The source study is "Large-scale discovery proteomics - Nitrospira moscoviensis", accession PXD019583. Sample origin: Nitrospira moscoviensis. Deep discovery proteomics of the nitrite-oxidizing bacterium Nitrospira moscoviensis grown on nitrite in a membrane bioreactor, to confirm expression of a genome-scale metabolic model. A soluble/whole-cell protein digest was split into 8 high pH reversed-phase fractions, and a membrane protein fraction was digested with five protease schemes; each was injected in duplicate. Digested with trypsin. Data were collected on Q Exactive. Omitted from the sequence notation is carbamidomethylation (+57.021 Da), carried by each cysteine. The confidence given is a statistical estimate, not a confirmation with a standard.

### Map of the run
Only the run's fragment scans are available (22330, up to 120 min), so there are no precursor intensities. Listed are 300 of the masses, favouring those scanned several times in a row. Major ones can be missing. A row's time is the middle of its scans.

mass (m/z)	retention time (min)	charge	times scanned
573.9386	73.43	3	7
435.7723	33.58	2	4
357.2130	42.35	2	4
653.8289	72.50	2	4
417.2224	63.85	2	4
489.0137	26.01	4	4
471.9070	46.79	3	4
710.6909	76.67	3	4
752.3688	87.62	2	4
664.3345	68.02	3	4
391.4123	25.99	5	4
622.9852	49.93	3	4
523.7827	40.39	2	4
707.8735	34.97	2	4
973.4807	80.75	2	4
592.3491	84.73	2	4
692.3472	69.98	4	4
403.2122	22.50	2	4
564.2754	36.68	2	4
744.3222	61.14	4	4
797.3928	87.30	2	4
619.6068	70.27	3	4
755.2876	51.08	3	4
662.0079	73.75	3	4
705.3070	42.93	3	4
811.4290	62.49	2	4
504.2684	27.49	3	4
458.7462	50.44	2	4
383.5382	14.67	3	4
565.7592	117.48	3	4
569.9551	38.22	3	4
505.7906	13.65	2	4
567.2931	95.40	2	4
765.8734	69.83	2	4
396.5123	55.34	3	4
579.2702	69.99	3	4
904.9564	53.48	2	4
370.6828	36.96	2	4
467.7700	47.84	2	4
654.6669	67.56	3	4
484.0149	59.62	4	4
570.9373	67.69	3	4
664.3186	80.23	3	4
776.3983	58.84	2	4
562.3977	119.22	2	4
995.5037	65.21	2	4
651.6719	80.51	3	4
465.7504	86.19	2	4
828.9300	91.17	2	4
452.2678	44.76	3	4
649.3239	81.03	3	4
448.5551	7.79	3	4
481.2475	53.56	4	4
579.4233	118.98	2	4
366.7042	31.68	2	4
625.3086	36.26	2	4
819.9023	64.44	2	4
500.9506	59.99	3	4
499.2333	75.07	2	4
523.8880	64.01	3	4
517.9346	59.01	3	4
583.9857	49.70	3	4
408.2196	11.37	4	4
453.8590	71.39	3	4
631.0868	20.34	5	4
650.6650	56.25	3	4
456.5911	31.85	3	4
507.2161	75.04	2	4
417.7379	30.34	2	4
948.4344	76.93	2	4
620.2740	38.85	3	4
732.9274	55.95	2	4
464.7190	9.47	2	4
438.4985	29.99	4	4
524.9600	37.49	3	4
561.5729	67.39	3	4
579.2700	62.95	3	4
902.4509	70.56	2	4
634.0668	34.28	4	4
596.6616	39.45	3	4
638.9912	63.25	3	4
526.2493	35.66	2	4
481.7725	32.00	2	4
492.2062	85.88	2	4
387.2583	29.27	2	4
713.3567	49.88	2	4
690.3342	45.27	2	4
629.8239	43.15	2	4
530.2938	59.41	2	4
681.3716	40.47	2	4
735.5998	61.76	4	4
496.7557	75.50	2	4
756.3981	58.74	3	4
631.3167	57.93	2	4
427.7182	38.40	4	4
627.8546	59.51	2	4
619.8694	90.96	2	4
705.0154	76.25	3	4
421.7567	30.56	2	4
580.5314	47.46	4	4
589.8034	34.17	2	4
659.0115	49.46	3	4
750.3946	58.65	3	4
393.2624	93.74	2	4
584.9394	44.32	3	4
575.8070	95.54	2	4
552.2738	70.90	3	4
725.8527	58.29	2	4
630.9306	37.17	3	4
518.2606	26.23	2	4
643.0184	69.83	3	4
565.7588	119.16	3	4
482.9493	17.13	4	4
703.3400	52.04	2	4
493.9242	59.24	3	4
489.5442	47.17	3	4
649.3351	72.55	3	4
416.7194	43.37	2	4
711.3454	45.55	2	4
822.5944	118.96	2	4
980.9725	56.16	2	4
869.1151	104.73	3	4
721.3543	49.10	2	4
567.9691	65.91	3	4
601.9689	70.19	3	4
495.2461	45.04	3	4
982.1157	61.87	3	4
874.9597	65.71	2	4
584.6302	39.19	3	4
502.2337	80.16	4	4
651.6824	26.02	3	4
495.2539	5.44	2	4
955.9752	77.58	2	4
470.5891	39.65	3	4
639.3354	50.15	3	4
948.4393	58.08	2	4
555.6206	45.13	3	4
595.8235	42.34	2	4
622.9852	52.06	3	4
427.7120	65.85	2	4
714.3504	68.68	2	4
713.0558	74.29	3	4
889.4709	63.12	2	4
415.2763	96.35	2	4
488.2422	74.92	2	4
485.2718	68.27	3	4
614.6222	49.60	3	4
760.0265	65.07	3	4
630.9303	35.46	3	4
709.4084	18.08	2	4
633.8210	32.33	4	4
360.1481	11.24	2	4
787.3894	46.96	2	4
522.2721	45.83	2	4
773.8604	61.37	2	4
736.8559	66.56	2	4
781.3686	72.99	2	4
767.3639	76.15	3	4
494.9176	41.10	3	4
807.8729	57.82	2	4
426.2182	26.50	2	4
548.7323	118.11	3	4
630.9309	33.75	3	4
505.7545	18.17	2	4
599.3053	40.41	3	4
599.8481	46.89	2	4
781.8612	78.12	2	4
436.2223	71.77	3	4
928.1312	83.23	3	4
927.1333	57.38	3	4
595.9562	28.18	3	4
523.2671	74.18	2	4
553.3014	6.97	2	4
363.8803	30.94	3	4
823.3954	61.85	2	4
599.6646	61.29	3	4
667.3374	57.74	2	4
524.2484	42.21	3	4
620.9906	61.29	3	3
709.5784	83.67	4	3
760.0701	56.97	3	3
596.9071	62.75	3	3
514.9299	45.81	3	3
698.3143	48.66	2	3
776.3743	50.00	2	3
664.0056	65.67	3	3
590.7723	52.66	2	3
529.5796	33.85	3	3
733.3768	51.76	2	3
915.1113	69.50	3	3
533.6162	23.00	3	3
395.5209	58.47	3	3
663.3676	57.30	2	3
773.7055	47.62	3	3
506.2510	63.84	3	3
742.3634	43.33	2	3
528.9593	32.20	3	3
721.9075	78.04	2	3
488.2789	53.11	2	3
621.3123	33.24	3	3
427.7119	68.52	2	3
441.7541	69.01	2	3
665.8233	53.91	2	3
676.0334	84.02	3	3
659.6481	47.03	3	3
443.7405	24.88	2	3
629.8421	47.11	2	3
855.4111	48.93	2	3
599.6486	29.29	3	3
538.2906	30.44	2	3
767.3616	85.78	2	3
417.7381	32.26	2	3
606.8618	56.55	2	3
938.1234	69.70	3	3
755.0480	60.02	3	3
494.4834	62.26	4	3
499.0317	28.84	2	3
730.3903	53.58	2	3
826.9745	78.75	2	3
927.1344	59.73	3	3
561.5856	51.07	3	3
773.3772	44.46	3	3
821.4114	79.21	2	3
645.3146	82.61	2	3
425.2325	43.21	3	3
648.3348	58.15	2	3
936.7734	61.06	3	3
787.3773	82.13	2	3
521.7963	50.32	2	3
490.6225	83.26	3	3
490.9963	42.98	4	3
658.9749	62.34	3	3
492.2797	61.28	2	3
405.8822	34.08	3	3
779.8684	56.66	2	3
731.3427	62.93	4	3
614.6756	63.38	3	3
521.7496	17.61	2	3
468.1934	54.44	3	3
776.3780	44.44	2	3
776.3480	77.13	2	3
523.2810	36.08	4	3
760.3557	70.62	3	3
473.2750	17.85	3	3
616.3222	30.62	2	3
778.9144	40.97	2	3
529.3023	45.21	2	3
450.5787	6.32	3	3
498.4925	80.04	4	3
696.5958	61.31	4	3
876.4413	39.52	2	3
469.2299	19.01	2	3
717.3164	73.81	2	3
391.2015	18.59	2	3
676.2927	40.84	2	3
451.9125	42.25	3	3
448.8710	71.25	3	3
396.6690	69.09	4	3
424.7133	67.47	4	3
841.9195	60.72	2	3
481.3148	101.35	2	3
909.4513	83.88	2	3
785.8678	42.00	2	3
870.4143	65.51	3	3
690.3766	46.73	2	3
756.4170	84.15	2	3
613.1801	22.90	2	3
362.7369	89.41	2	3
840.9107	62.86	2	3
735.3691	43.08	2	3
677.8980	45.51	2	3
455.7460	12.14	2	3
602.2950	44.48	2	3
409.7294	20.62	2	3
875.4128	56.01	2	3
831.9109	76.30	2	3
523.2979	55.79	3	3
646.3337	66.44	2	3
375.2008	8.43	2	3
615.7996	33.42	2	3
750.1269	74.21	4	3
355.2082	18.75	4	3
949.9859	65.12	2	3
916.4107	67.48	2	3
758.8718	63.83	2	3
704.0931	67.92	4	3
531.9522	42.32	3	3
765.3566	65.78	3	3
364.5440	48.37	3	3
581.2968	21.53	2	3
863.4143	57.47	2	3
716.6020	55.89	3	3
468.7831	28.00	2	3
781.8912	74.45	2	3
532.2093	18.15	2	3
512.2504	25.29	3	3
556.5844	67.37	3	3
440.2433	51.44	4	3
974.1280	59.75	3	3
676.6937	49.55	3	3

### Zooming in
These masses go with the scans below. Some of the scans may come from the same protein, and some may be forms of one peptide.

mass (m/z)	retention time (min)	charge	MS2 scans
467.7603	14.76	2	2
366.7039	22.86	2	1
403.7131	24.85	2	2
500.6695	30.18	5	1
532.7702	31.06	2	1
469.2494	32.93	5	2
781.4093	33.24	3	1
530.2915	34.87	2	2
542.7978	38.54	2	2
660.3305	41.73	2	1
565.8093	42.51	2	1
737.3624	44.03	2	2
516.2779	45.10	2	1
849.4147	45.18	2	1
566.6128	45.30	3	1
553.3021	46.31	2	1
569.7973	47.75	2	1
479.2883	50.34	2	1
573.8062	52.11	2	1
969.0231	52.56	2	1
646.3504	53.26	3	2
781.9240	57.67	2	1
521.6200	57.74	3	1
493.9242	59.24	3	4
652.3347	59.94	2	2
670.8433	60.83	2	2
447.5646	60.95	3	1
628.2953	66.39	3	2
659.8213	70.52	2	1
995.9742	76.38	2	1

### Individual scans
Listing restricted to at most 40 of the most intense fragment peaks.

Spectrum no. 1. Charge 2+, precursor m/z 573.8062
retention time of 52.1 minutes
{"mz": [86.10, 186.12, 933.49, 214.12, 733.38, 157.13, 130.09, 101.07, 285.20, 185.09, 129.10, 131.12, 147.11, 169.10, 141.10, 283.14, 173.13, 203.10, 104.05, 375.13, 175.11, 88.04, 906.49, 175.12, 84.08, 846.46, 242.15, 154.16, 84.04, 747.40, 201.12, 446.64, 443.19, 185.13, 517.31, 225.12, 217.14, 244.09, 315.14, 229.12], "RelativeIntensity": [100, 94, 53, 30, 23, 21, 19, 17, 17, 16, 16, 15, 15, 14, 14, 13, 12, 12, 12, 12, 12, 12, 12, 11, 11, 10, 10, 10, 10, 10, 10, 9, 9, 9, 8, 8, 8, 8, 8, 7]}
Sequence: NVSLSELTGAR
Conf.: 0.99
Protein: Dihydroorotase (pyrC, A0A0K2GFT9)
What each peak is: immonium E-H2O = 84.04 | immonium L/I = 86.10 | SL-CO internal = 173.13 | y1+ = 175.12 | a2+ = 186.12 | SL internal = 201.12 | b2+ = 214.12 | b3-H2O+ = 283.14 | y5+ = 517.31 | y7+ = 733.38 | y8+ = 846.46 | y9+ = 933.49

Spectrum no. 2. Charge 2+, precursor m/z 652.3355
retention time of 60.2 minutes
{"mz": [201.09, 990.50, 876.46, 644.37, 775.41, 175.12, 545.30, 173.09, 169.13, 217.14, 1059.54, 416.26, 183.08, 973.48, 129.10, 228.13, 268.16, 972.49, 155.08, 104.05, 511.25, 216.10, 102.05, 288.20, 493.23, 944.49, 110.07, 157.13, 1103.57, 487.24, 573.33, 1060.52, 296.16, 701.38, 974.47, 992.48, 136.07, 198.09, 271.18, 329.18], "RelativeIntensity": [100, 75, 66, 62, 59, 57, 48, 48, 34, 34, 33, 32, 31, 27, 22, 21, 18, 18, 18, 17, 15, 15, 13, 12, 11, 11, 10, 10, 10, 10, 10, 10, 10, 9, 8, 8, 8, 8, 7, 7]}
Sequence: EAINTMVEQLR
Conf.: 0.99
Protein: histidine kinase (NITMOv2_2703, A0A0K2GE31)
What each peak is: a1+ = 102.05 | immonium M = 104.05 | a2+ = 173.09 | y1+ = 175.12 | b2-H2O+ = 183.08 | NT-H2O internal = 198.09 | b2+ = 201.09 | NT internal = 216.10 | IN internal = 228.13 | y2-NH3+ = 271.18 | y2+ = 288.20 | b3-H2O+ = 296.16 | INT internal = 329.18 | y3+ = 416.26 | y8-NH3++ = 487.24 | b5-H2O+ = 511.25 | y4+ = 545.30 | y5+ = 644.37 | y6+ = 775.41 | y7+ = 876.46 | y8-H2O+ = 972.49 | y8-NH3+ = 973.48 | y8+ = 990.50

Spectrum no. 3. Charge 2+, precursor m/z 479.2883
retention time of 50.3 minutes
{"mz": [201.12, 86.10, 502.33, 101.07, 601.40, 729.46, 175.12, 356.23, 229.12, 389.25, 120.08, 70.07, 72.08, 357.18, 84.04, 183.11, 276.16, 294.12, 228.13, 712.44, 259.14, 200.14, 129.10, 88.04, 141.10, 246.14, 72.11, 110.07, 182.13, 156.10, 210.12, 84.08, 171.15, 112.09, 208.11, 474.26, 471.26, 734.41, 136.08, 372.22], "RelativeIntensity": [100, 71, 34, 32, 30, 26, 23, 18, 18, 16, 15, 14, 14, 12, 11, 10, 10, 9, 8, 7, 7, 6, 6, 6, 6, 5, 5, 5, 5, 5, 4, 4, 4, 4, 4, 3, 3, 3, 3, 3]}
Sequence: DIQVILTR
Conf.: 0.99
Protein: Acetolactate synthase (ilvI, A0A0K2G8J7)
What each peak is: immonium V = 72.08 | immonium Q-NH3 = 84.04 | immonium L/I = 86.10 | a1+ = 88.04 | immonium Q = 101.07 | immonium R-NH3 = 112.09 | y1+ = 175.12 | QV-CO internal = 200.14 | a2+ = 201.12 | QV internal = 228.13 | b2+ = 229.12 | y2-NH3+ = 259.14 | y2+ = 276.16 | y6-H2O++ = 356.23 | b3+ = 357.18 | y3-NH3+ = 372.22 | y3+ = 389.25 | y4+ = 502.33 | y5+ = 601.40 | y6-NH3+ = 712.44 | y6+ = 729.46

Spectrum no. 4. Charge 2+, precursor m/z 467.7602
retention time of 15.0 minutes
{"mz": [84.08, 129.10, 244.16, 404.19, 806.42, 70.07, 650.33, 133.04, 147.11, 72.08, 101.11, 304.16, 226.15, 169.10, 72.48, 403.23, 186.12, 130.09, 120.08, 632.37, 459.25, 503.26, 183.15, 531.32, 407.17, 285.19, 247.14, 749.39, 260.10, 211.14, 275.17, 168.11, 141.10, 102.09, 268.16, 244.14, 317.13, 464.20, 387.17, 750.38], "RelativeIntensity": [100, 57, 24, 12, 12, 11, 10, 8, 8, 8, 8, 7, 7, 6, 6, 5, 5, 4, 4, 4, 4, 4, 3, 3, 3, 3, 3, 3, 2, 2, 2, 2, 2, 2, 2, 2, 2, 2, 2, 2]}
Sequence: KGVFVCPK
Conf.: 0.99
Protein: Uncharacterized protein (NITMOv2_3606, A0A0K2GGB8)
What each peak is: immonium P = 70.07 | immonium V = 72.08 | immonium K-NH3 = 84.08 | a1+ = 101.11 | immonium F = 120.08 | y1-H2O+ = 129.10 | y1-NH3+ = 130.09 | immonium C(cam) = 133.04 | y1+ = 147.11 | b2-H2O+ = 168.11 | b2-NH3+ = 169.10 | b2+ = 186.12 | y2-H2O+ = 226.15 | y2+ = 244.16 | b3-NH3+ = 268.16 | b3+ = 285.19 | GVF internal = 304.16 | y3-NH3+ = 387.17 | GVFV internal = 403.23 | y3+ = 404.19 | FVC internal = 407.17 | p-NH3++ = 459.25 | y4+ = 503.26 | b5+ = 531.32 | y5+ = 650.33 | y6+ = 749.39 | y7+ = 806.42

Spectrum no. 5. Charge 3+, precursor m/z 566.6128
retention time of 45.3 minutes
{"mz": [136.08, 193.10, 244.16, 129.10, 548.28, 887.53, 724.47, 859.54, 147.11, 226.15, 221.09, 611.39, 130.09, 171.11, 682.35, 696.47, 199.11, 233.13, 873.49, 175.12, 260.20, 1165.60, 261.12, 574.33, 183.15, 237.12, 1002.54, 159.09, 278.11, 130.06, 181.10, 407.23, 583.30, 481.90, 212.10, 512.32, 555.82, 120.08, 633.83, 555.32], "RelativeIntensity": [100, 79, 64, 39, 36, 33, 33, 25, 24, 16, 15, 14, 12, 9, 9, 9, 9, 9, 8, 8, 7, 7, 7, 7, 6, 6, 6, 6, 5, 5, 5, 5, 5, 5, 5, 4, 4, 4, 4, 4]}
Sequence: GYNPTYEGNKWQIK
Conf.: 0.99
Protein: Acetolactate synthase (ilvI, A0A0K2G8J7)
What each peak is: y1-H2O+ = 129.10 | y1-NH3+ = 130.09 | immonium Y = 136.08 | y1+ = 147.11 | immonium W = 159.09 | PT-CO internal = 171.11 | PT-H2O internal = 181.10 | a2+ = 193.10 | PT internal = 199.11 | NP internal = 212.10 | b2+ = 221.09 | y2+ = 260.20 | YN internal = 278.11 | y4+ = 574.33 | y9++ = 583.30 | y10++ = 633.83 | y11++ = 682.35 | y7+ = 873.49 | y9+ = 1165.60
Further peaks fit a co-eluting peptide: RIEIVLYPK (2+), giving y2+ = 244.16 | y3+ = 407.23 | b4+ = 512.32 | b5+ = 611.39 | b6+ = 724.47 | b7+ = 887.53

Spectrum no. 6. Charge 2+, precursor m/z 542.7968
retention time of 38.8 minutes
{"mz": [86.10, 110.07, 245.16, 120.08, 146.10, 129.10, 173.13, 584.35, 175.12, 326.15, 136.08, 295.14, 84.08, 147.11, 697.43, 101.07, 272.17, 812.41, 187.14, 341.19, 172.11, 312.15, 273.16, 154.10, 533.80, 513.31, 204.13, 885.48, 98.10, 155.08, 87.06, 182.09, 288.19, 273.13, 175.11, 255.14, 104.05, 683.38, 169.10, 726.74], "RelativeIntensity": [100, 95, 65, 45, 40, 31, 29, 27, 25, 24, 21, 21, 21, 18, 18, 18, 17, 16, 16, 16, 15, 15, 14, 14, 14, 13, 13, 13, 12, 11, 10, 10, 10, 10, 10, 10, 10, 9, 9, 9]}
Sequence: QAGMIAAAVPR
Conf.: 0.99
Protein: YkgJ family cysteine cluster protein (NITMOv2_4348, A0A0K2GIM8)
What each peak is: immonium L/I = 86.10 | a1+ = 101.07 | immonium M = 104.05 | a2+ = 172.11 | y1+ = 175.12 | b2-H2O+ = 182.09 | y2-NH3+ = 255.14 | y2+ = 272.17 | y5+ = 513.31 | y6+ = 584.35 | y7+ = 697.43

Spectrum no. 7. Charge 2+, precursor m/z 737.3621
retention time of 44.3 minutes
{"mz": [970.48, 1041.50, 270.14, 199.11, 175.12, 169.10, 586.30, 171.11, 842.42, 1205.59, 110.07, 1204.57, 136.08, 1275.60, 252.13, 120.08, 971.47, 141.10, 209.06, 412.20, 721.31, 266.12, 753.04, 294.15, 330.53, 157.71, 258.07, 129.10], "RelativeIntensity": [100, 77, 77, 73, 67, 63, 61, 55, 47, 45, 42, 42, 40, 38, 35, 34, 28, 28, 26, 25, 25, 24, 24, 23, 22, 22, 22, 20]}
Sequence: TPAYAGAGAQPWQR
Conf.: 0.90
Protein: Uncharacterized protein (NITMOv2_1981, A0A0K2GBS0)
What each peak is: immonium Y = 136.08 | PA-CO internal = 141.10 | PA internal = 169.10 | a2+ = 171.11 | y1+ = 175.12 | b2+ = 199.11 | b3-H2O+ = 252.13 | b3+ = 270.14 | y4+ = 586.30 | y7+ = 842.42 | y9+ = 970.48 | y10+ = 1041.50 | y11+ = 1204.57 | y12+ = 1275.60

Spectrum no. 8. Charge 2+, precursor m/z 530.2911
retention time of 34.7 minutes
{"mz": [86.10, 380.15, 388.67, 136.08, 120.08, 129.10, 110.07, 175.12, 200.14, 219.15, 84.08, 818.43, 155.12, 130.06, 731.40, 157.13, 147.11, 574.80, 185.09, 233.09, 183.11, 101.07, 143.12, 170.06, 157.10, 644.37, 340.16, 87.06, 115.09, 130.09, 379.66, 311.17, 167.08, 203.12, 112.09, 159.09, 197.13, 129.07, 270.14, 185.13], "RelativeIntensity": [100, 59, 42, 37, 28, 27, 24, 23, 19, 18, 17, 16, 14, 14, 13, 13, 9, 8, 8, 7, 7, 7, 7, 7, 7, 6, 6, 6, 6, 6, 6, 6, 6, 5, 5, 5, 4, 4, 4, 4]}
Sequence: AGLSSLPSATR
Conf.: 0.99
Protein: YkgJ family cysteine cluster protein (NITMOv2_4348, A0A0K2GIM8)
What each peak is: immonium L/I = 86.10 | a2+ = 101.07 | immonium R-NH3 = 112.09 | b2+ = 129.07 | y1+ = 175.12 | b4-H2O+ = 311.17 | y6+ = 644.37 | y7+ = 731.40 | y8+ = 818.43

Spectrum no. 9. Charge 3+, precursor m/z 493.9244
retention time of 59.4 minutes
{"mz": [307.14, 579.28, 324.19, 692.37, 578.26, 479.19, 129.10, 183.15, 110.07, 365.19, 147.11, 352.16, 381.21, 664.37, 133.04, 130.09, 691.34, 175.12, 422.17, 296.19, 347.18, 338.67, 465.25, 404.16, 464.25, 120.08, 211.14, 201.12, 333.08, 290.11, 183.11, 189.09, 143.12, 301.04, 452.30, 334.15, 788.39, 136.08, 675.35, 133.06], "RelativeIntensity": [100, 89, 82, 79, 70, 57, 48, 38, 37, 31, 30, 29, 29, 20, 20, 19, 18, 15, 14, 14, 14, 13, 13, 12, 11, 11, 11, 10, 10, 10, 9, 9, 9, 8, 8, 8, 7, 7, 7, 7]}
Sequence: NIHVDIPIVGDCK
Conf.: 0.99
Protein: Acetolactate synthase (ilvI, A0A0K2G8J7)
What each peak is: immonium H = 110.07 | y1-H2O+ = 129.10 | y1-NH3+ = 130.09 | immonium C(cam) = 133.04 | y1+ = 147.11 | IP-CO internal = 183.15 | IP internal = 211.14 | y2-NH3+ = 290.11 | y2+ = 307.14 | GDC internal = 333.08 | b3-H2O+ = 347.18 | HVD internal = 352.16 | b3+ = 365.19 | y3-H2O+ = 404.16 | y3+ = 422.17 | b4+ = 464.25 | y4+ = 479.19 | y5+ = 578.26 | b5+ = 579.28 | a6+ = 664.37 | y6+ = 691.34 | b6+ = 692.37 | y7+ = 788.39

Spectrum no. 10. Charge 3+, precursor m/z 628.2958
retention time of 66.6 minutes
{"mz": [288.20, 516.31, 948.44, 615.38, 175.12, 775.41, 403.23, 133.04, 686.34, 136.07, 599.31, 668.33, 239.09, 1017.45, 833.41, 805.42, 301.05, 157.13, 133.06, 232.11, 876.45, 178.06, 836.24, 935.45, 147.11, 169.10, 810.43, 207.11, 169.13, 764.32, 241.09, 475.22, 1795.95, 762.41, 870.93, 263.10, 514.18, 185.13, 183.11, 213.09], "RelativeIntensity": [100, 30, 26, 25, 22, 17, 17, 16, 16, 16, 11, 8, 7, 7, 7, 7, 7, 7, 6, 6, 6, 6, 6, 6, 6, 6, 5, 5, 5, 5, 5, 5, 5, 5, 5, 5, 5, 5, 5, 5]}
Sequence: ALREESFDCCVLDLR
Conf.: 0.99
Protein: histidine kinase (NITMOv2_2703, A0A0K2GE31)
What each peak is: immonium C(cam) = 133.04 | a2+ = 157.13 | y1+ = 175.12 | b2+ = 185.13 | FD internal = 263.10 | y2+ = 288.20 | y3+ = 403.23 | y4+ = 516.31 | b5+ = 599.31 | y5+ = 615.38 | b6-H2O+ = 668.33 | b6+ = 686.34 | y6+ = 775.41 | a7+ = 805.42 | b7+ = 833.41 | b8+ = 948.44

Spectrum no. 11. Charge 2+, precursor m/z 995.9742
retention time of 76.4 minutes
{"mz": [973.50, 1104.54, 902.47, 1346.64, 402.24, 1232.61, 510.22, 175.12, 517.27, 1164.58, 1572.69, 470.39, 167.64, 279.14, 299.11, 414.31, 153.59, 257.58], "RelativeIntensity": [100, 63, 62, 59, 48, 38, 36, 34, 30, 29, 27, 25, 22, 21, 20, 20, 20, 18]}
Sequence: ELTDSVNQMAGNLTDQVR
Conf.: 0.90
Protein: histidine kinase (NITMOv2_2703, A0A0K2GE31)
What each peak is: y1+ = 175.12 | y3+ = 402.24 | y4+ = 517.27 | y8+ = 902.47 | y9+ = 973.50 | y10+ = 1104.54 | y11+ = 1232.61 | y12+ = 1346.64 | b15-NH3+ = 1572.69

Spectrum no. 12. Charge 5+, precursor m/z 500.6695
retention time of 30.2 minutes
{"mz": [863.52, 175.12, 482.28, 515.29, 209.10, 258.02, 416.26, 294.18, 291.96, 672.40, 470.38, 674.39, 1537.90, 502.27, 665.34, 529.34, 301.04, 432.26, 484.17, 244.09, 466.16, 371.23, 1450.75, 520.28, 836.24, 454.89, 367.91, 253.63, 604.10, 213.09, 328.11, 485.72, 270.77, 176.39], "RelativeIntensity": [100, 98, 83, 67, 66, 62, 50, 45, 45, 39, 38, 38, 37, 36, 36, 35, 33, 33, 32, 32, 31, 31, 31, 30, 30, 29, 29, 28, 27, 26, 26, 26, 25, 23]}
Sequence: AHPLTYQQDPDGAIKPQHVVKR via the M+1 peak
Conf.: 0.90
Protein: Acetolactate synthase (ilvI, A0A0K2G8J7)
What each peak is: y1+ = 175.12 | b2+ = 209.10 | DGA internal = 244.09 | DPD internal = 328.11 | y7++ = 432.26 | y13+++ = 482.28 | b5-H2O+ = 502.27 | b5+ = 520.28 | b6-H2O+ = 665.34 | y12++ = 674.39 | y7+ = 863.52

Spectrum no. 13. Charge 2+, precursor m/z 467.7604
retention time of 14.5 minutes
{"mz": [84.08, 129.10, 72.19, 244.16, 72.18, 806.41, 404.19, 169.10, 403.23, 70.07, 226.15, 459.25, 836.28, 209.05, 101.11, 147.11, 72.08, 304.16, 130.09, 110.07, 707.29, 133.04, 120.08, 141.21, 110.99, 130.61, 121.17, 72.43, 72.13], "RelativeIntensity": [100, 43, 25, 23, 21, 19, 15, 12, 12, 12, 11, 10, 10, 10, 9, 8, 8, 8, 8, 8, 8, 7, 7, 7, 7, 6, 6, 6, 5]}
Same precursor as scan 4 and at about the same time. The peaks in common include scan 4's y1+, y2+, y3+ and y7+.
Sequence: KGVFVCPK
Conf.: 0.99
Protein: Uncharacterized protein (NITMOv2_3606, A0A0K2GGB8)
What each peak is: immonium P = 70.07 | immonium V = 72.08 | immonium K-NH3 = 84.08 | a1+ = 101.11 | immonium F = 120.08 | y1-H2O+ = 129.10 | y1-NH3+ = 130.09 | immonium C(cam) = 133.04 | y1+ = 147.11 | b2-NH3+ = 169.10 | y2-H2O+ = 226.15 | y2+ = 244.16 | GVF internal = 304.16 | GVFV internal = 403.23 | y3+ = 404.19 | p-NH3++ = 459.25 | y7+ = 806.41

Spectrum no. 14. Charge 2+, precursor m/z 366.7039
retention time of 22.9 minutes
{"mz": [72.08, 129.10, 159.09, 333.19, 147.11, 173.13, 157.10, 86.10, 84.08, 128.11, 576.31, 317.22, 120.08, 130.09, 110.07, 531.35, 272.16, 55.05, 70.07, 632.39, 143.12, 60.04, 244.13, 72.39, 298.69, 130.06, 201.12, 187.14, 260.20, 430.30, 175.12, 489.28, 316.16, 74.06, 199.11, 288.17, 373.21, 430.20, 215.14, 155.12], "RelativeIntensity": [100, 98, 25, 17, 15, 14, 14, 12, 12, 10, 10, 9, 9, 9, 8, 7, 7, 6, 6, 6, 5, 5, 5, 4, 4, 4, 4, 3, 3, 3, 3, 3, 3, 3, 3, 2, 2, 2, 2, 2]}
Sequence: GVSGVWK
Conf.: 0.98
Protein: histidine kinase (NITMOv2_2703, A0A0K2GE31)
What each peak is: immonium S = 60.04 | immonium V = 72.08 | immonium K-NH3 = 84.08 | a2+ = 129.10 | y1-NH3+ = 130.09 | y1+ = 147.11 | b2+ = 157.10 | immonium W = 159.09 | b3+ = 244.13 | y2-NH3+ = 316.16 | y2+ = 333.19 | SGVW internal = 430.20 | y4+ = 489.28 | y5+ = 576.31
Further peaks fit a co-eluting peptide: VTTLGLK (2+), giving b2+ = 201.12 | y2+ = 260.20 | y3+ = 317.22 | y4+ = 430.30 | y5+ = 531.35 | y6+ = 632.39

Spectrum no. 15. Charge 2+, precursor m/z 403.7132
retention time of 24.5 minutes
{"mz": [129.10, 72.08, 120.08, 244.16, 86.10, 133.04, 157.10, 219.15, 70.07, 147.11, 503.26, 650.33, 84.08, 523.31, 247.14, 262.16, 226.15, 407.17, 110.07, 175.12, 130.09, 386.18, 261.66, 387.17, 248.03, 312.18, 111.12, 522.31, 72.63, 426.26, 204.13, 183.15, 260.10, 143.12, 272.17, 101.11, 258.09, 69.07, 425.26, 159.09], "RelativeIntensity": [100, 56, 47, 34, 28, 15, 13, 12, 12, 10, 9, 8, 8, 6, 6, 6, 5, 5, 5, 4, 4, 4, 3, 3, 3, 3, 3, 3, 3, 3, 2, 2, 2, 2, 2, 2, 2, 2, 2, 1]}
Relative to scan 4, the neutral mass is about 128.09 Da lighter. Shared peaks include scan 4's y1+, y2+, y4+ and y5+. Moved by the same mass: scan 4's b3+ to 157.10 (b2+ here).
Sequence: GVFVCPK
Conf.: 0.99
Protein: Uncharacterized protein (NITMOv2_3606, A0A0K2GGB8)
What each peak is: immonium P = 70.07 | immonium V = 72.08 | immonium K-NH3 = 84.08 | immonium K = 101.11 | immonium F = 120.08 | a2+ = 129.10 | y1-NH3+ = 130.09 | immonium C(cam) = 133.04 | y1+ = 147.11 | b2+ = 157.10 | VF-CO internal = 219.15 | y2-H2O+ = 226.15 | y2+ = 244.16 | VF internal = 247.14 | CP internal = 258.09 | VC internal = 260.10 | y3-H2O+ = 386.18 | y3-NH3+ = 387.17 | FVC internal = 407.17 | y4+ = 503.26 | y5+ = 650.33

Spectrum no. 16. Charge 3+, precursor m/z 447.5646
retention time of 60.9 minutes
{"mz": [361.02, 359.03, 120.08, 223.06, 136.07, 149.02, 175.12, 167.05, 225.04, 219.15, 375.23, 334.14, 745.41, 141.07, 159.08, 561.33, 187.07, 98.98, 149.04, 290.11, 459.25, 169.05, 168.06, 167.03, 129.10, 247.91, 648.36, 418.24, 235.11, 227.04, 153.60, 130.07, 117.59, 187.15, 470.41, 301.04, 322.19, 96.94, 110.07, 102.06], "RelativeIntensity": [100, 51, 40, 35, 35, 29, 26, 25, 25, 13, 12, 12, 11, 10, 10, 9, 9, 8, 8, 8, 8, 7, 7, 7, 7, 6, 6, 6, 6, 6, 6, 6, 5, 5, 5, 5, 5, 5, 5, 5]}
Sequence: ADFVYPSSVSIR
Conf.: 0.99
Protein: Acetolactate synthase (ilvI, A0A0K2G8J7)
What each peak is: immonium F = 120.08 | immonium Y = 136.07 | a2+ = 159.08 | y1+ = 175.12 | b2+ = 187.07 | b3+ = 334.14 | y3+ = 375.23 | y5+ = 561.33 | y6+ = 648.36 | y7+ = 745.41

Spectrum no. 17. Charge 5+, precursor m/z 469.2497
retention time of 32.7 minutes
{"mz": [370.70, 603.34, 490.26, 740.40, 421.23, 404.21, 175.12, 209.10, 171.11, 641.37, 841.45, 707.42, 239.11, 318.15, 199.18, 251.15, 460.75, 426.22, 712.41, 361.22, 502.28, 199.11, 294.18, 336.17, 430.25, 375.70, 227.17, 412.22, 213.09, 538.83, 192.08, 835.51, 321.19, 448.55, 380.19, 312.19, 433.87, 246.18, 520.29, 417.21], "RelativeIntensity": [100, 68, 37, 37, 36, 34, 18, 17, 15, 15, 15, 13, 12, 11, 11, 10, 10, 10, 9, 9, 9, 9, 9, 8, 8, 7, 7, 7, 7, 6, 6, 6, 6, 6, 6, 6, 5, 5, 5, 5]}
Sequence: AHPLTYQQDPDGAIKPQHVVK
Conf.: 0.90
Protein: Acetolactate synthase (ilvI, A0A0K2G8J7)
What each peak is: b2+ = 209.10 | y2+ = 246.18 | y12+++ = 430.25 | b5-H2O+ = 502.28 | b5+ = 520.29 | y10++ = 538.83 | y6+ = 707.42 | y7+ = 835.51

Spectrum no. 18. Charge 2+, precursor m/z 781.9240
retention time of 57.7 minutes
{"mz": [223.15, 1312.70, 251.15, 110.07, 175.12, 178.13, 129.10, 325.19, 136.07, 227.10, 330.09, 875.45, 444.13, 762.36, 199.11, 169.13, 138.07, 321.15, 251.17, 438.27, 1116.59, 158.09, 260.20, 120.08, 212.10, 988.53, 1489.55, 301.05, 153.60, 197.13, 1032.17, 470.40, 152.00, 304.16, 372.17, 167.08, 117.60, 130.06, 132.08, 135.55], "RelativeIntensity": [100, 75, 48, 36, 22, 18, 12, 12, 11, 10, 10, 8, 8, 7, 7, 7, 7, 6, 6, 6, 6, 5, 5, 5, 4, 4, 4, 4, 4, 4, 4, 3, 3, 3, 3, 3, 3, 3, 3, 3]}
Sequence: HIPVQIISLEEER
Conf.: 0.99
Protein: histidine kinase (NITMOv2_2703, A0A0K2GE31)
What each peak is: immonium H = 110.07 | y1-NH3+ = 158.09 | PV-CO internal = 169.13 | y1+ = 175.12 | PV internal = 197.13 | a2+ = 223.15 | b2+ = 251.15 | y2+ = 304.16 | PVQ internal = 325.19 | IPVQ internal = 438.27 | y6+ = 762.36 | y7+ = 875.45 | y8+ = 988.53 | y9+ = 1116.59 | y11+ = 1312.70

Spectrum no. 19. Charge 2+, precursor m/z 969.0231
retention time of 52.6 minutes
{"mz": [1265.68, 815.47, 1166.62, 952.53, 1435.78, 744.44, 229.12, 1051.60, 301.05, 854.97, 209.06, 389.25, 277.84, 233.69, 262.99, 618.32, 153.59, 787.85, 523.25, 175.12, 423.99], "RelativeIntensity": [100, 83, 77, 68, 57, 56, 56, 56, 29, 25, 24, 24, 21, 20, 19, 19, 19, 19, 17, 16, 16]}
Sequence: VETTAGIVDVHAGQAVITR
Conf.: 0.99
Protein: Cupin (NITMOv2_4099, A0A0K2GHS6)
What each peak is: y1+ = 175.12 | b2+ = 229.12 | y3+ = 389.25 | y7+ = 744.44 | y8+ = 815.47 | y17++ = 854.97 | y9+ = 952.53 | y10+ = 1051.60 | y11+ = 1166.62 | y12+ = 1265.68 | y14+ = 1435.78

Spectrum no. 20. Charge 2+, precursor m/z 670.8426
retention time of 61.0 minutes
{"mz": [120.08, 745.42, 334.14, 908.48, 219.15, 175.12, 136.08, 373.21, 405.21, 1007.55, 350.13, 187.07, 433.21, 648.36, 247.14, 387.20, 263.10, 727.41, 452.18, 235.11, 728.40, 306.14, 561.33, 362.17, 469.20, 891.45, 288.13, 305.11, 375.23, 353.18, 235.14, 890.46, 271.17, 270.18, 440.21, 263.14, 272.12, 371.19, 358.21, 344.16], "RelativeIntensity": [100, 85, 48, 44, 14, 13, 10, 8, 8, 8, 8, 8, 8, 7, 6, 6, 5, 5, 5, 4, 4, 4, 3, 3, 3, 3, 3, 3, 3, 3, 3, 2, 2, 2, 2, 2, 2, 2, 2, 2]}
Same neutral mass as scan 16, at another charge and at about the same time. Recurring here: that scan's b2+, b3+, y1+, y3+, y5+, y6+ and y7+.
Sequence: ADFVYPSSVSIR
Conf.: 0.99
Protein: Acetolactate synthase (ilvI, A0A0K2G8J7)
What each peak is: immonium F = 120.08 | immonium Y = 136.08 | y1+ = 175.12 | b2+ = 187.07 | FV-CO internal = 219.15 | DF-CO internal = 235.11 | VY-CO internal = 235.14 | FV internal = 247.14 | DF internal = 263.10 | VY internal = 263.14 | y2-NH3+ = 271.17 | PSS internal = 272.12 | a3+ = 306.14 | b3+ = 334.14 | y3-NH3+ = 358.21 | DFV internal = 362.17 | PSSV internal = 371.19 | y7++ = 373.21 | y3+ = 375.23 | a4+ = 405.21 | b4+ = 433.21 | y5+ = 561.33 | y6+ = 648.36 | y7-H2O+ = 727.41 | y7-NH3+ = 728.40 | y7+ = 745.42 | y8-H2O+ = 890.46 | y8-NH3+ = 891.45 | y8+ = 908.48 | y9+ = 1007.55

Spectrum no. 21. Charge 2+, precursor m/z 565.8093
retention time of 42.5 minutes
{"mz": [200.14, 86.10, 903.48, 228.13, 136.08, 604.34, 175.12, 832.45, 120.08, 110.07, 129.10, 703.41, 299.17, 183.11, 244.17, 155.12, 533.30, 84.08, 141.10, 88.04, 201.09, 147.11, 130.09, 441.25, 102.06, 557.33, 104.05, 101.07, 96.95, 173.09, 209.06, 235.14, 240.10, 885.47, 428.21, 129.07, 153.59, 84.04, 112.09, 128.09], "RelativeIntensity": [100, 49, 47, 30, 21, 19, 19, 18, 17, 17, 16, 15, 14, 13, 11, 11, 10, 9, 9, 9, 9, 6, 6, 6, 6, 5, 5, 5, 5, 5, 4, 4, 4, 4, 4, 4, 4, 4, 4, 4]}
Sequence: NIAEVATSVAR
Conf.: 0.99
Protein: histidine kinase (NITMOv2_2703, A0A0K2GE31)
What each peak is: immonium E-H2O = 84.04 | immonium L/I = 86.10 | immonium E = 102.06 | immonium R-NH3 = 112.09 | AT internal = 173.09 | y1+ = 175.12 | a2+ = 200.14 | AE internal = 201.09 | b2+ = 228.13 | b3+ = 299.17 | b4+ = 428.21 | y5+ = 533.30 | y6+ = 604.34 | y7+ = 703.41 | y8+ = 832.45 | y9+ = 903.48

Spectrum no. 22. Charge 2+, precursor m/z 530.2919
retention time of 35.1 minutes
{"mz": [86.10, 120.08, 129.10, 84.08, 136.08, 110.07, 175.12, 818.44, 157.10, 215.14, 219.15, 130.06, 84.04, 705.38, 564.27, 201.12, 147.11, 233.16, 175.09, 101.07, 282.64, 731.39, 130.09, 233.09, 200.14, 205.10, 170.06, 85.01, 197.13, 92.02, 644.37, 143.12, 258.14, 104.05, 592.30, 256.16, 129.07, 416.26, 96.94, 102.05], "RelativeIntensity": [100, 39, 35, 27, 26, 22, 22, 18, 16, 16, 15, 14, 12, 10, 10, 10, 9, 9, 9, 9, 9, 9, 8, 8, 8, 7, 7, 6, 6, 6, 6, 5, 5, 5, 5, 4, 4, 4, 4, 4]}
Same precursor as scan 8 and at about the same time. Shared peaks include scan 8's b2+, y1+, y6+, y7+ and y8+.
Sequence: AGLSSLPSATR
Conf.: 0.99
Protein: YkgJ family cysteine cluster protein (NITMOv2_4348, A0A0K2GIM8)
What each peak is: immonium L/I = 86.10 | a2+ = 101.07 | b2+ = 129.07 | y1+ = 175.12 | GLS internal = 258.14 | y6+ = 644.37 | y7+ = 731.39 | y8+ = 818.44

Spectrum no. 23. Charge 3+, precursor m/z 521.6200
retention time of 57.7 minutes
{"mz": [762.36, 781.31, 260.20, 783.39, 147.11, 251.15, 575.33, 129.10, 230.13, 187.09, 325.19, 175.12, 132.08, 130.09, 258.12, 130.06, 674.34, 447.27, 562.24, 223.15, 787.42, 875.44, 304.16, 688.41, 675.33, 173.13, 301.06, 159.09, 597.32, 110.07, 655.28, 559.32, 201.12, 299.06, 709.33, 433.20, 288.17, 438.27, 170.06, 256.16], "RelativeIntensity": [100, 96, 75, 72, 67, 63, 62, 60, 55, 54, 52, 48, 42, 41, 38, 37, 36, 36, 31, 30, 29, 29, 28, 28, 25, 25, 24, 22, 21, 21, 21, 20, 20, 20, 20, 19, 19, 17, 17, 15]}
The same neutral mass as scan 18, in a different charge state and at about the same time. Shared peaks include that scan's b2+, y1+, y2+, y6+ and y7+.
Sequence: HIPVQIISLEEER
Conf.: 0.99
Protein: histidine kinase (NITMOv2_2703, A0A0K2GE31)
What each peak is: immonium H = 110.07 | y1+ = 175.12 | a2+ = 223.15 | b2+ = 251.15 | b5++ = 288.17 | y2+ = 304.16 | PVQ internal = 325.19 | y3+ = 433.20 | IPVQ internal = 438.27 | b4+ = 447.27 | y4+ = 562.24 | b5+ = 575.33 | y5+ = 675.33 | b6+ = 688.41 | y6+ = 762.36 | y7+ = 875.44

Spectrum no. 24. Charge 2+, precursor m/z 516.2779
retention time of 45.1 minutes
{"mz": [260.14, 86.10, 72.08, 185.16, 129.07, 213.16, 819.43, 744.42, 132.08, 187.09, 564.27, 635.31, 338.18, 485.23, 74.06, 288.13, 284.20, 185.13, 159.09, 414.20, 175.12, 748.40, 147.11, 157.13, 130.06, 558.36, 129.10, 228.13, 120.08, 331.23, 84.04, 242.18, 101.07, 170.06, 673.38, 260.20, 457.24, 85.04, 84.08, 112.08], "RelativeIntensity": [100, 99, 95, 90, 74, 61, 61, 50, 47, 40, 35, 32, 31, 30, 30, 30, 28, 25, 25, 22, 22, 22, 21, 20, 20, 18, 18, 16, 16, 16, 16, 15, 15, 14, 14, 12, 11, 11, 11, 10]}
Sequence: TWADVQAIK
Conf.: 0.99
Protein: Dihydroorotase (pyrC, A0A0K2GFT9)
What each peak is: immonium V = 72.08 | a1+ = 74.06 | immonium Q-NH3 = 84.04 | immonium K-NH3 = 84.08 | immonium L/I = 86.10 | immonium Q = 101.07 | y1-H2O+ = 129.10 | y1+ = 147.11 | immonium W = 159.09 | y2-H2O+ = 242.18 | a2+ = 260.14 | y2+ = 260.20 | b2+ = 288.13 | y3+ = 331.23 | ADVQ internal = 414.20 | y8-NH3++ = 457.24 | y5+ = 558.36 | y6+ = 673.38 | y7+ = 744.42
Further peaks fit a co-eluting peptide: VLALAPEYR (2+), giving y1+ = 175.12 | b2+ = 213.16 | b3+ = 284.20 | y2+ = 338.18 | y4+ = 564.27 | y5+ = 635.31 | y6+ = 748.40 | y7+ = 819.43

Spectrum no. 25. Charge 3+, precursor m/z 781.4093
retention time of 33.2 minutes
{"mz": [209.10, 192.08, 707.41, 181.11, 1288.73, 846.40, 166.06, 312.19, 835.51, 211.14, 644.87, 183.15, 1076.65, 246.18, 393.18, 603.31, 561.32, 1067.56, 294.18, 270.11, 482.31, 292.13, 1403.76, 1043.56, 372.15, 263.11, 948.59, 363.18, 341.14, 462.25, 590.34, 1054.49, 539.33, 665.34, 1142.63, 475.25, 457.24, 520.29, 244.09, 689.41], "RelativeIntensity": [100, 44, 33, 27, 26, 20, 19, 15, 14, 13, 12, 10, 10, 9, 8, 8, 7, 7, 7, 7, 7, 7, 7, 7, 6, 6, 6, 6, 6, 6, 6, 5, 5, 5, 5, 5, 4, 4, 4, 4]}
The same neutral mass as scan 17, at another charge. The peaks in common include scan 17's b2+, b5+, y2+, y6+ and y7+.
Sequence: AHPLTYQQDPDGAIKPQHVVK
Conf.: 0.99
Protein: Acetolactate synthase (ilvI, A0A0K2G8J7)
What each peak is: a2+ = 181.11 | PL-CO internal = 183.15 | b2+ = 209.10 | PL internal = 211.14 | QD internal = 244.09 | y2+ = 246.18 | PDG internal = 270.11 | YQ internal = 292.13 | PLT-H2O internal = 294.18 | PLT internal = 312.19 | QDP internal = 341.14 | PQH internal = 363.18 | QQD internal = 372.15 | PLTY internal = 475.25 | y4+ = 482.31 | b5+ = 520.29 | PQHVV internal = 561.32 | PLTYQ internal = 603.31 | y12++ = 644.87 | b6-H2O+ = 665.34 | y6+ = 707.41 | y7+ = 835.51 | y8+ = 948.59 | b9+ = 1054.49 | y19++ = 1067.56 | y10+ = 1076.65 | y12+ = 1288.73 | y13+ = 1403.76

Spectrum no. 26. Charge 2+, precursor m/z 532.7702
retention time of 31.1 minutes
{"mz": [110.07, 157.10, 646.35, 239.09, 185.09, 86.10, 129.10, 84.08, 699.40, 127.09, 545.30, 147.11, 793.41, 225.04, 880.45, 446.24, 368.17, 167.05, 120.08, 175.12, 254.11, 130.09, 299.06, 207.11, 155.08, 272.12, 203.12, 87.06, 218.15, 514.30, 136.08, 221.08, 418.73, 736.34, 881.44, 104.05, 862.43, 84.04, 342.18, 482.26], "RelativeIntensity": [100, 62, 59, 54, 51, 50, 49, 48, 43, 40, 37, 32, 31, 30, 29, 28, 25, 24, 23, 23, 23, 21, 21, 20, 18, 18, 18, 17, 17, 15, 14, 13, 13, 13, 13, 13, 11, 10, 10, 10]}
Sequence: SPSFTVSPSR
Conf.: 0.99
Protein: DNA primase (dnaG, A0A0K2G8I1)
What each peak is: immonium F = 120.08 | a2+ = 157.10 | y1+ = 175.12 | b2+ = 185.09 | b3-H2O+ = 254.11 | b3+ = 272.12 | y3-NH3+ = 342.18 | y4+ = 446.24 | y5+ = 545.30 | y6+ = 646.35 | y7+ = 793.41 | y8-H2O+ = 862.43 | y8+ = 880.45

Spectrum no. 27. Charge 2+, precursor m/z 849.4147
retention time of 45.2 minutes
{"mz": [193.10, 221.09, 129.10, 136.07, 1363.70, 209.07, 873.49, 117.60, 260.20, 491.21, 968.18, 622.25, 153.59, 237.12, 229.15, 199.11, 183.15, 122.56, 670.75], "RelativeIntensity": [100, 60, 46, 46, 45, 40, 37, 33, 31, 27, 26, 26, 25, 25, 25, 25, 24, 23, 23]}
Same neutral mass as scan 5, at another charge and at about the same time. Recurring here: scan 5's b2+, y2+ and y7+.
Sequence: GYNPTYEGNKWQIK
Conf.: 0.90
Protein: Acetolactate synthase (ilvI, A0A0K2G8J7)
What each peak is: y1-H2O+ = 129.10 | immonium Y = 136.07 | a2+ = 193.10 | PT internal = 199.11 | b2+ = 221.09 | y2+ = 260.20 | y7+ = 873.49 | y11+ = 1363.70

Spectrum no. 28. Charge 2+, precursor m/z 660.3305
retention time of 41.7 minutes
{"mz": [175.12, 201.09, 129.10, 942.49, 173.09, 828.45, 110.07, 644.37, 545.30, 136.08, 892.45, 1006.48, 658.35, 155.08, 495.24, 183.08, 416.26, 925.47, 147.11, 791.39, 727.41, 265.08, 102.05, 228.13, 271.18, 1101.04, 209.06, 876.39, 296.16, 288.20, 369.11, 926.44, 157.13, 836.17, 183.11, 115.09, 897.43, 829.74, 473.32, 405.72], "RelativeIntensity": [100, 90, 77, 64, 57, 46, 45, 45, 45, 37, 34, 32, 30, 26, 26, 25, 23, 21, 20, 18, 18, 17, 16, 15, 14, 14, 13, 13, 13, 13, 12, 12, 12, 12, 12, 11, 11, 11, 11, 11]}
Against scan 2, the neutral mass is about 15.99 Da heavier. Recurring here: scan 2's b2+, y1+, y2+, y3+, y4+ and y5+. Moved by the same mass: scan 2's y6+ to 791.39, y7+ to 892.45, y8+ to 1006.48.
Sequence: EAINTM[+15.9949]VEQLR
Conf.: 0.99
Protein: histidine kinase (NITMOv2_2703, A0A0K2GE31)
What each peak is: a1+ = 102.05 | a2+ = 173.09 | y1+ = 175.12 | b2-H2O+ = 183.08 | b2+ = 201.09 | IN internal = 228.13 | y2-NH3+ = 271.18 | y2+ = 288.20 | b3-H2O+ = 296.16 | y3+ = 416.26 | y8-NH3++ = 495.24 | y4+ = 545.30 | y5+ = 644.37 | y6-CH4SO+ = 727.41 | y6+ = 791.39 | y7-CH4SO+ = 828.45 | y7+ = 892.45 | y8-CH4SO+ = 942.49 | y8+ = 1006.48

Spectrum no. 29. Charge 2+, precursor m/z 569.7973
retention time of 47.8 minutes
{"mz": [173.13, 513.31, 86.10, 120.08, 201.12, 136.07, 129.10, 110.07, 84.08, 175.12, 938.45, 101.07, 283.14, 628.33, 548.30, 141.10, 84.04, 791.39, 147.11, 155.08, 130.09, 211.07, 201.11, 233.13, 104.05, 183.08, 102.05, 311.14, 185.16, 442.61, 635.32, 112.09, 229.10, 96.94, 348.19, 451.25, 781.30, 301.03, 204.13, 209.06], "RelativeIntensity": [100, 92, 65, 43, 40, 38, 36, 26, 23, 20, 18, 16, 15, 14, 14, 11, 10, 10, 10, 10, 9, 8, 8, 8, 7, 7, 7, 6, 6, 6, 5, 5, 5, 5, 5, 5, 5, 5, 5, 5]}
Sequence: TVFYDPAVAR
Conf.: 0.99
Protein: Uncharacterized protein (NITMOv2_1981, A0A0K2GBS0)
What each peak is: immonium R-NH3 = 112.09 | immonium F = 120.08 | immonium Y = 136.07 | a2+ = 173.13 | y1+ = 175.12 | b2+ = 201.12 | FY-CO internal = 283.14 | FY internal = 311.14 | b3+ = 348.19 | y5+ = 513.31 | y6+ = 628.33 | y7+ = 791.39 | y8+ = 938.45

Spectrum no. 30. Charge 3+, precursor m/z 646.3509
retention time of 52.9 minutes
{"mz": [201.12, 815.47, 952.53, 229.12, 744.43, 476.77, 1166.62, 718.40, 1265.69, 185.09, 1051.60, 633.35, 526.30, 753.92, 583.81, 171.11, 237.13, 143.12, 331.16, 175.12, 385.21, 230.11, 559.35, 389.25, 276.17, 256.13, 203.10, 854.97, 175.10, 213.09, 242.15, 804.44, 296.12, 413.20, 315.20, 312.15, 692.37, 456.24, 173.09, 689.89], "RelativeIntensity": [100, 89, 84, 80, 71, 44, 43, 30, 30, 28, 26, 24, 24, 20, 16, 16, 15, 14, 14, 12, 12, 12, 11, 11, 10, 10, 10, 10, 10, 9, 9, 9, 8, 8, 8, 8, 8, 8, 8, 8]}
The same neutral mass as scan 19, in a different charge state and at about the same time. Recurring here: scan 19's y3+, y7+, y8+, y9+, y10+, y11+, y12+ and y17++.
Sequence: VETTAGIVDVHAGQAVITR
Conf.: 0.99
Protein: Cupin (NITMOv2_4099, A0A0K2GHS6)
What each peak is: GI-CO internal = 143.12 | GI internal = 171.11 | TA internal = 173.09 | TT-CO internal = 175.10 | y1+ = 175.12 | TT-H2O internal = 185.09 | a2+ = 201.12 | TT internal = 203.10 | b2+ = 229.12 | TAG internal = 230.11 | VH internal = 237.13 | AGI internal = 242.15 | y2+ = 276.17 | b3-H2O+ = 312.15 | TTAG internal = 331.16 | y3+ = 389.25 | b4-H2O+ = 413.20 | y9++ = 476.77 | y10++ = 526.30 | y5+ = 559.35 | y11++ = 583.81 | y12++ = 633.35 | y13++ = 689.89 | y14++ = 718.40 | y7+ = 744.43 | y15++ = 753.92 | y16++ = 804.44 | y8+ = 815.47 | y17++ = 854.97 | y9+ = 952.53 | y10+ = 1051.60 | y11+ = 1166.62 | y12+ = 1265.69

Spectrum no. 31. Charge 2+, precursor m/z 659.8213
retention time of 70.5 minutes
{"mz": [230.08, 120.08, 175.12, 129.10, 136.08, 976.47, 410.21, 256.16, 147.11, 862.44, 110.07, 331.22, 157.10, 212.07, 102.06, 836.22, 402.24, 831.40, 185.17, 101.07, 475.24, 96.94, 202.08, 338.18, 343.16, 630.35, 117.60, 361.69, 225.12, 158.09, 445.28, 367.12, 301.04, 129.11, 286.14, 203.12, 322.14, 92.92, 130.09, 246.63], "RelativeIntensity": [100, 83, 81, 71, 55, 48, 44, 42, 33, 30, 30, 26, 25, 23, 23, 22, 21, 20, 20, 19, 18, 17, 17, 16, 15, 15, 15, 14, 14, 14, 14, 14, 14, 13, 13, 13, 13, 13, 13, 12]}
Sequence: DNINTMIDNLR
Conf.: 0.99
Protein: histidine kinase (NITMOv2_2703, A0A0K2GE31)
What each peak is: y1-NH3+ = 158.09 | y1+ = 175.12 | a2+ = 202.08 | b2-H2O+ = 212.07 | b2+ = 230.08 | b3+ = 343.16 | y3+ = 402.24 | y5+ = 630.35 | y7+ = 862.44 | y8+ = 976.47

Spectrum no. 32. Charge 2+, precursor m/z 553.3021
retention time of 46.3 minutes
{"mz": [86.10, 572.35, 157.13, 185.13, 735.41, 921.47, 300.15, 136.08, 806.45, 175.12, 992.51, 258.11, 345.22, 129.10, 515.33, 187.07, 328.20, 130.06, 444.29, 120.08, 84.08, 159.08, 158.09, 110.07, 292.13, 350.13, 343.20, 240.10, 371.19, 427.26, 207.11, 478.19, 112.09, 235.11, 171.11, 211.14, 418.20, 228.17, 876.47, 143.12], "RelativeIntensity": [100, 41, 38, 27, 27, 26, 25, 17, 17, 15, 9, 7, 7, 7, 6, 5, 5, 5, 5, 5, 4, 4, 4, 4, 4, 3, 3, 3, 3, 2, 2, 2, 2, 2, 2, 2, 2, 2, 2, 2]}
Sequence: LADAYGAVGLR
Conf.: 0.99
Protein: Acetolactate synthase (ilvI, A0A0K2G8J7)
What each peak is: immonium L/I = 86.10 | immonium R-NH3 = 112.09 | immonium Y = 136.08 | AV-CO internal = 143.12 | a2+ = 157.13 | y1-NH3+ = 158.09 | AD-CO internal = 159.08 | AV internal = 171.11 | y1+ = 175.12 | b2+ = 185.13 | AD internal = 187.07 | AY-CO internal = 207.11 | AY internal = 235.11 | ADA internal = 258.11 | AYG internal = 292.13 | b3+ = 300.15 | y3-NH3+ = 328.20 | a4+ = 343.20 | y3+ = 345.22 | DAY internal = 350.13 | b4+ = 371.19 | y4-NH3+ = 427.26 | y4+ = 444.29 | y5+ = 515.33 | y6+ = 572.35 | y7+ = 735.41 | y8+ = 806.45 | y9+ = 921.47 | y10+ = 992.51

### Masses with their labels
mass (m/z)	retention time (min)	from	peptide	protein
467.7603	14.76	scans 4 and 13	KGVFVCPK	Uncharacterized protein (A0A0K2GGB8)
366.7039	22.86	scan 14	GVSGVWK	histidine kinase (A0A0K2GE31)
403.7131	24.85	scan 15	GVFVCPK	Uncharacterized protein (A0A0K2GGB8)
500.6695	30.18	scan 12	AHPLTYQQDPDGAIKPQHVVKR via the M+1 peak	ilvI
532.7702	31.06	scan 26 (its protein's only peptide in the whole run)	SPSFTVSPSR	dnaG (rests on one peptide)
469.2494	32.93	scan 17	AHPLTYQQDPDGAIKPQHVVK	ilvI
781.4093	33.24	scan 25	AHPLTYQQDPDGAIKPQHVVK	ilvI
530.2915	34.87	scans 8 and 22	AGLSSLPSATR	YkgJ family cysteine cluster protein (A0A0K2GIM8)
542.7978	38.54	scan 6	QAGMIAAAVPR	YkgJ family cysteine cluster protein (A0A0K2GIM8)
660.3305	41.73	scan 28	EAINTM[+15.9949]VEQLR	histidine kinase (A0A0K2GE31)
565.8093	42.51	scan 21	NIAEVATSVAR	histidine kinase (A0A0K2GE31)
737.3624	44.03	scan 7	TPAYAGAGAQPWQR	Uncharacterized protein (A0A0K2GBS0)
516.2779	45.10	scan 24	TWADVQAIK	pyrC
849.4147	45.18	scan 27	GYNPTYEGNKWQIK	ilvI
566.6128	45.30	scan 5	GYNPTYEGNKWQIK	ilvI
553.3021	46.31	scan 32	LADAYGAVGLR	ilvI
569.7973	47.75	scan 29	TVFYDPAVAR	Uncharacterized protein (A0A0K2GBS0)
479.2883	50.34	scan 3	DIQVILTR	ilvI
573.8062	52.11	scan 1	NVSLSELTGAR	pyrC
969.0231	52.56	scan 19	VETTAGIVDVHAGQAVITR	Cupin (A0A0K2GHS6)
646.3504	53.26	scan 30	VETTAGIVDVHAGQAVITR	Cupin (A0A0K2GHS6)
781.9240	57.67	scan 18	HIPVQIISLEEER	histidine kinase (A0A0K2GE31)
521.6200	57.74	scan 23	HIPVQIISLEEER	histidine kinase (A0A0K2GE31)
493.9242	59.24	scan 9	NIHVDIPIVGDCK	ilvI
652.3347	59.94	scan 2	EAINTMVEQLR	histidine kinase (A0A0K2GE31)
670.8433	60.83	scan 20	ADFVYPSSVSIR	ilvI
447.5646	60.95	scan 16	ADFVYPSSVSIR	ilvI
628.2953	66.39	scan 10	ALREESFDCCVLDLR	histidine kinase (A0A0K2GE31)
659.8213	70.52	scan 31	DNINTMIDNLR	histidine kinase (A0A0K2GE31)
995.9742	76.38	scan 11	ELTDSVNQMAGNLTDQVR	histidine kinase (A0A0K2GE31)

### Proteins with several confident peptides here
- Scans 1 and 24: 2 peptides of Dihydroorotase (pyrC, A0A0K2GFT9). These scans cover residues 217-227 and 283-291 of its 428 residues.
- Scans 2, 10, 11, 14, 18, 21, 23, 28 and 31: 7 peptides of histidine kinase (NITMOv2_2703, A0A0K2GE31). These scans cover residues 199-205, 254-264, 592-602, 758-775, 1174-1184, 1784-1796 and 1871-1885 of its 2099 residues.
- Scans 3, 5, 9, 12, 16, 17, 20, 25, 27 and 32: 7 peptides of Acetolactate synthase (ilvI, A0A0K2G8J7). These scans cover residues 41-48, 169-194, 310-322, 357-378 and 506-516 of its 591 residues.
- Scans 4, 13 and 15: 2 peptides of Uncharacterized protein (NITMOv2_3606, A0A0K2GGB8). These scans cover residues 11-18 of its 61 residues.
- Scans 6, 8 and 22: 2 peptides of YkgJ family cysteine cluster protein (NITMOv2_4348, A0A0K2GIM8). These scans cover residues 55-65 and 75-85 of its 200 residues.
- Scans 7 and 29: 2 peptides of Uncharacterized protein (NITMOv2_1981, A0A0K2GBS0). These scans cover residues 82-91 and 349-362 of its 419 residues.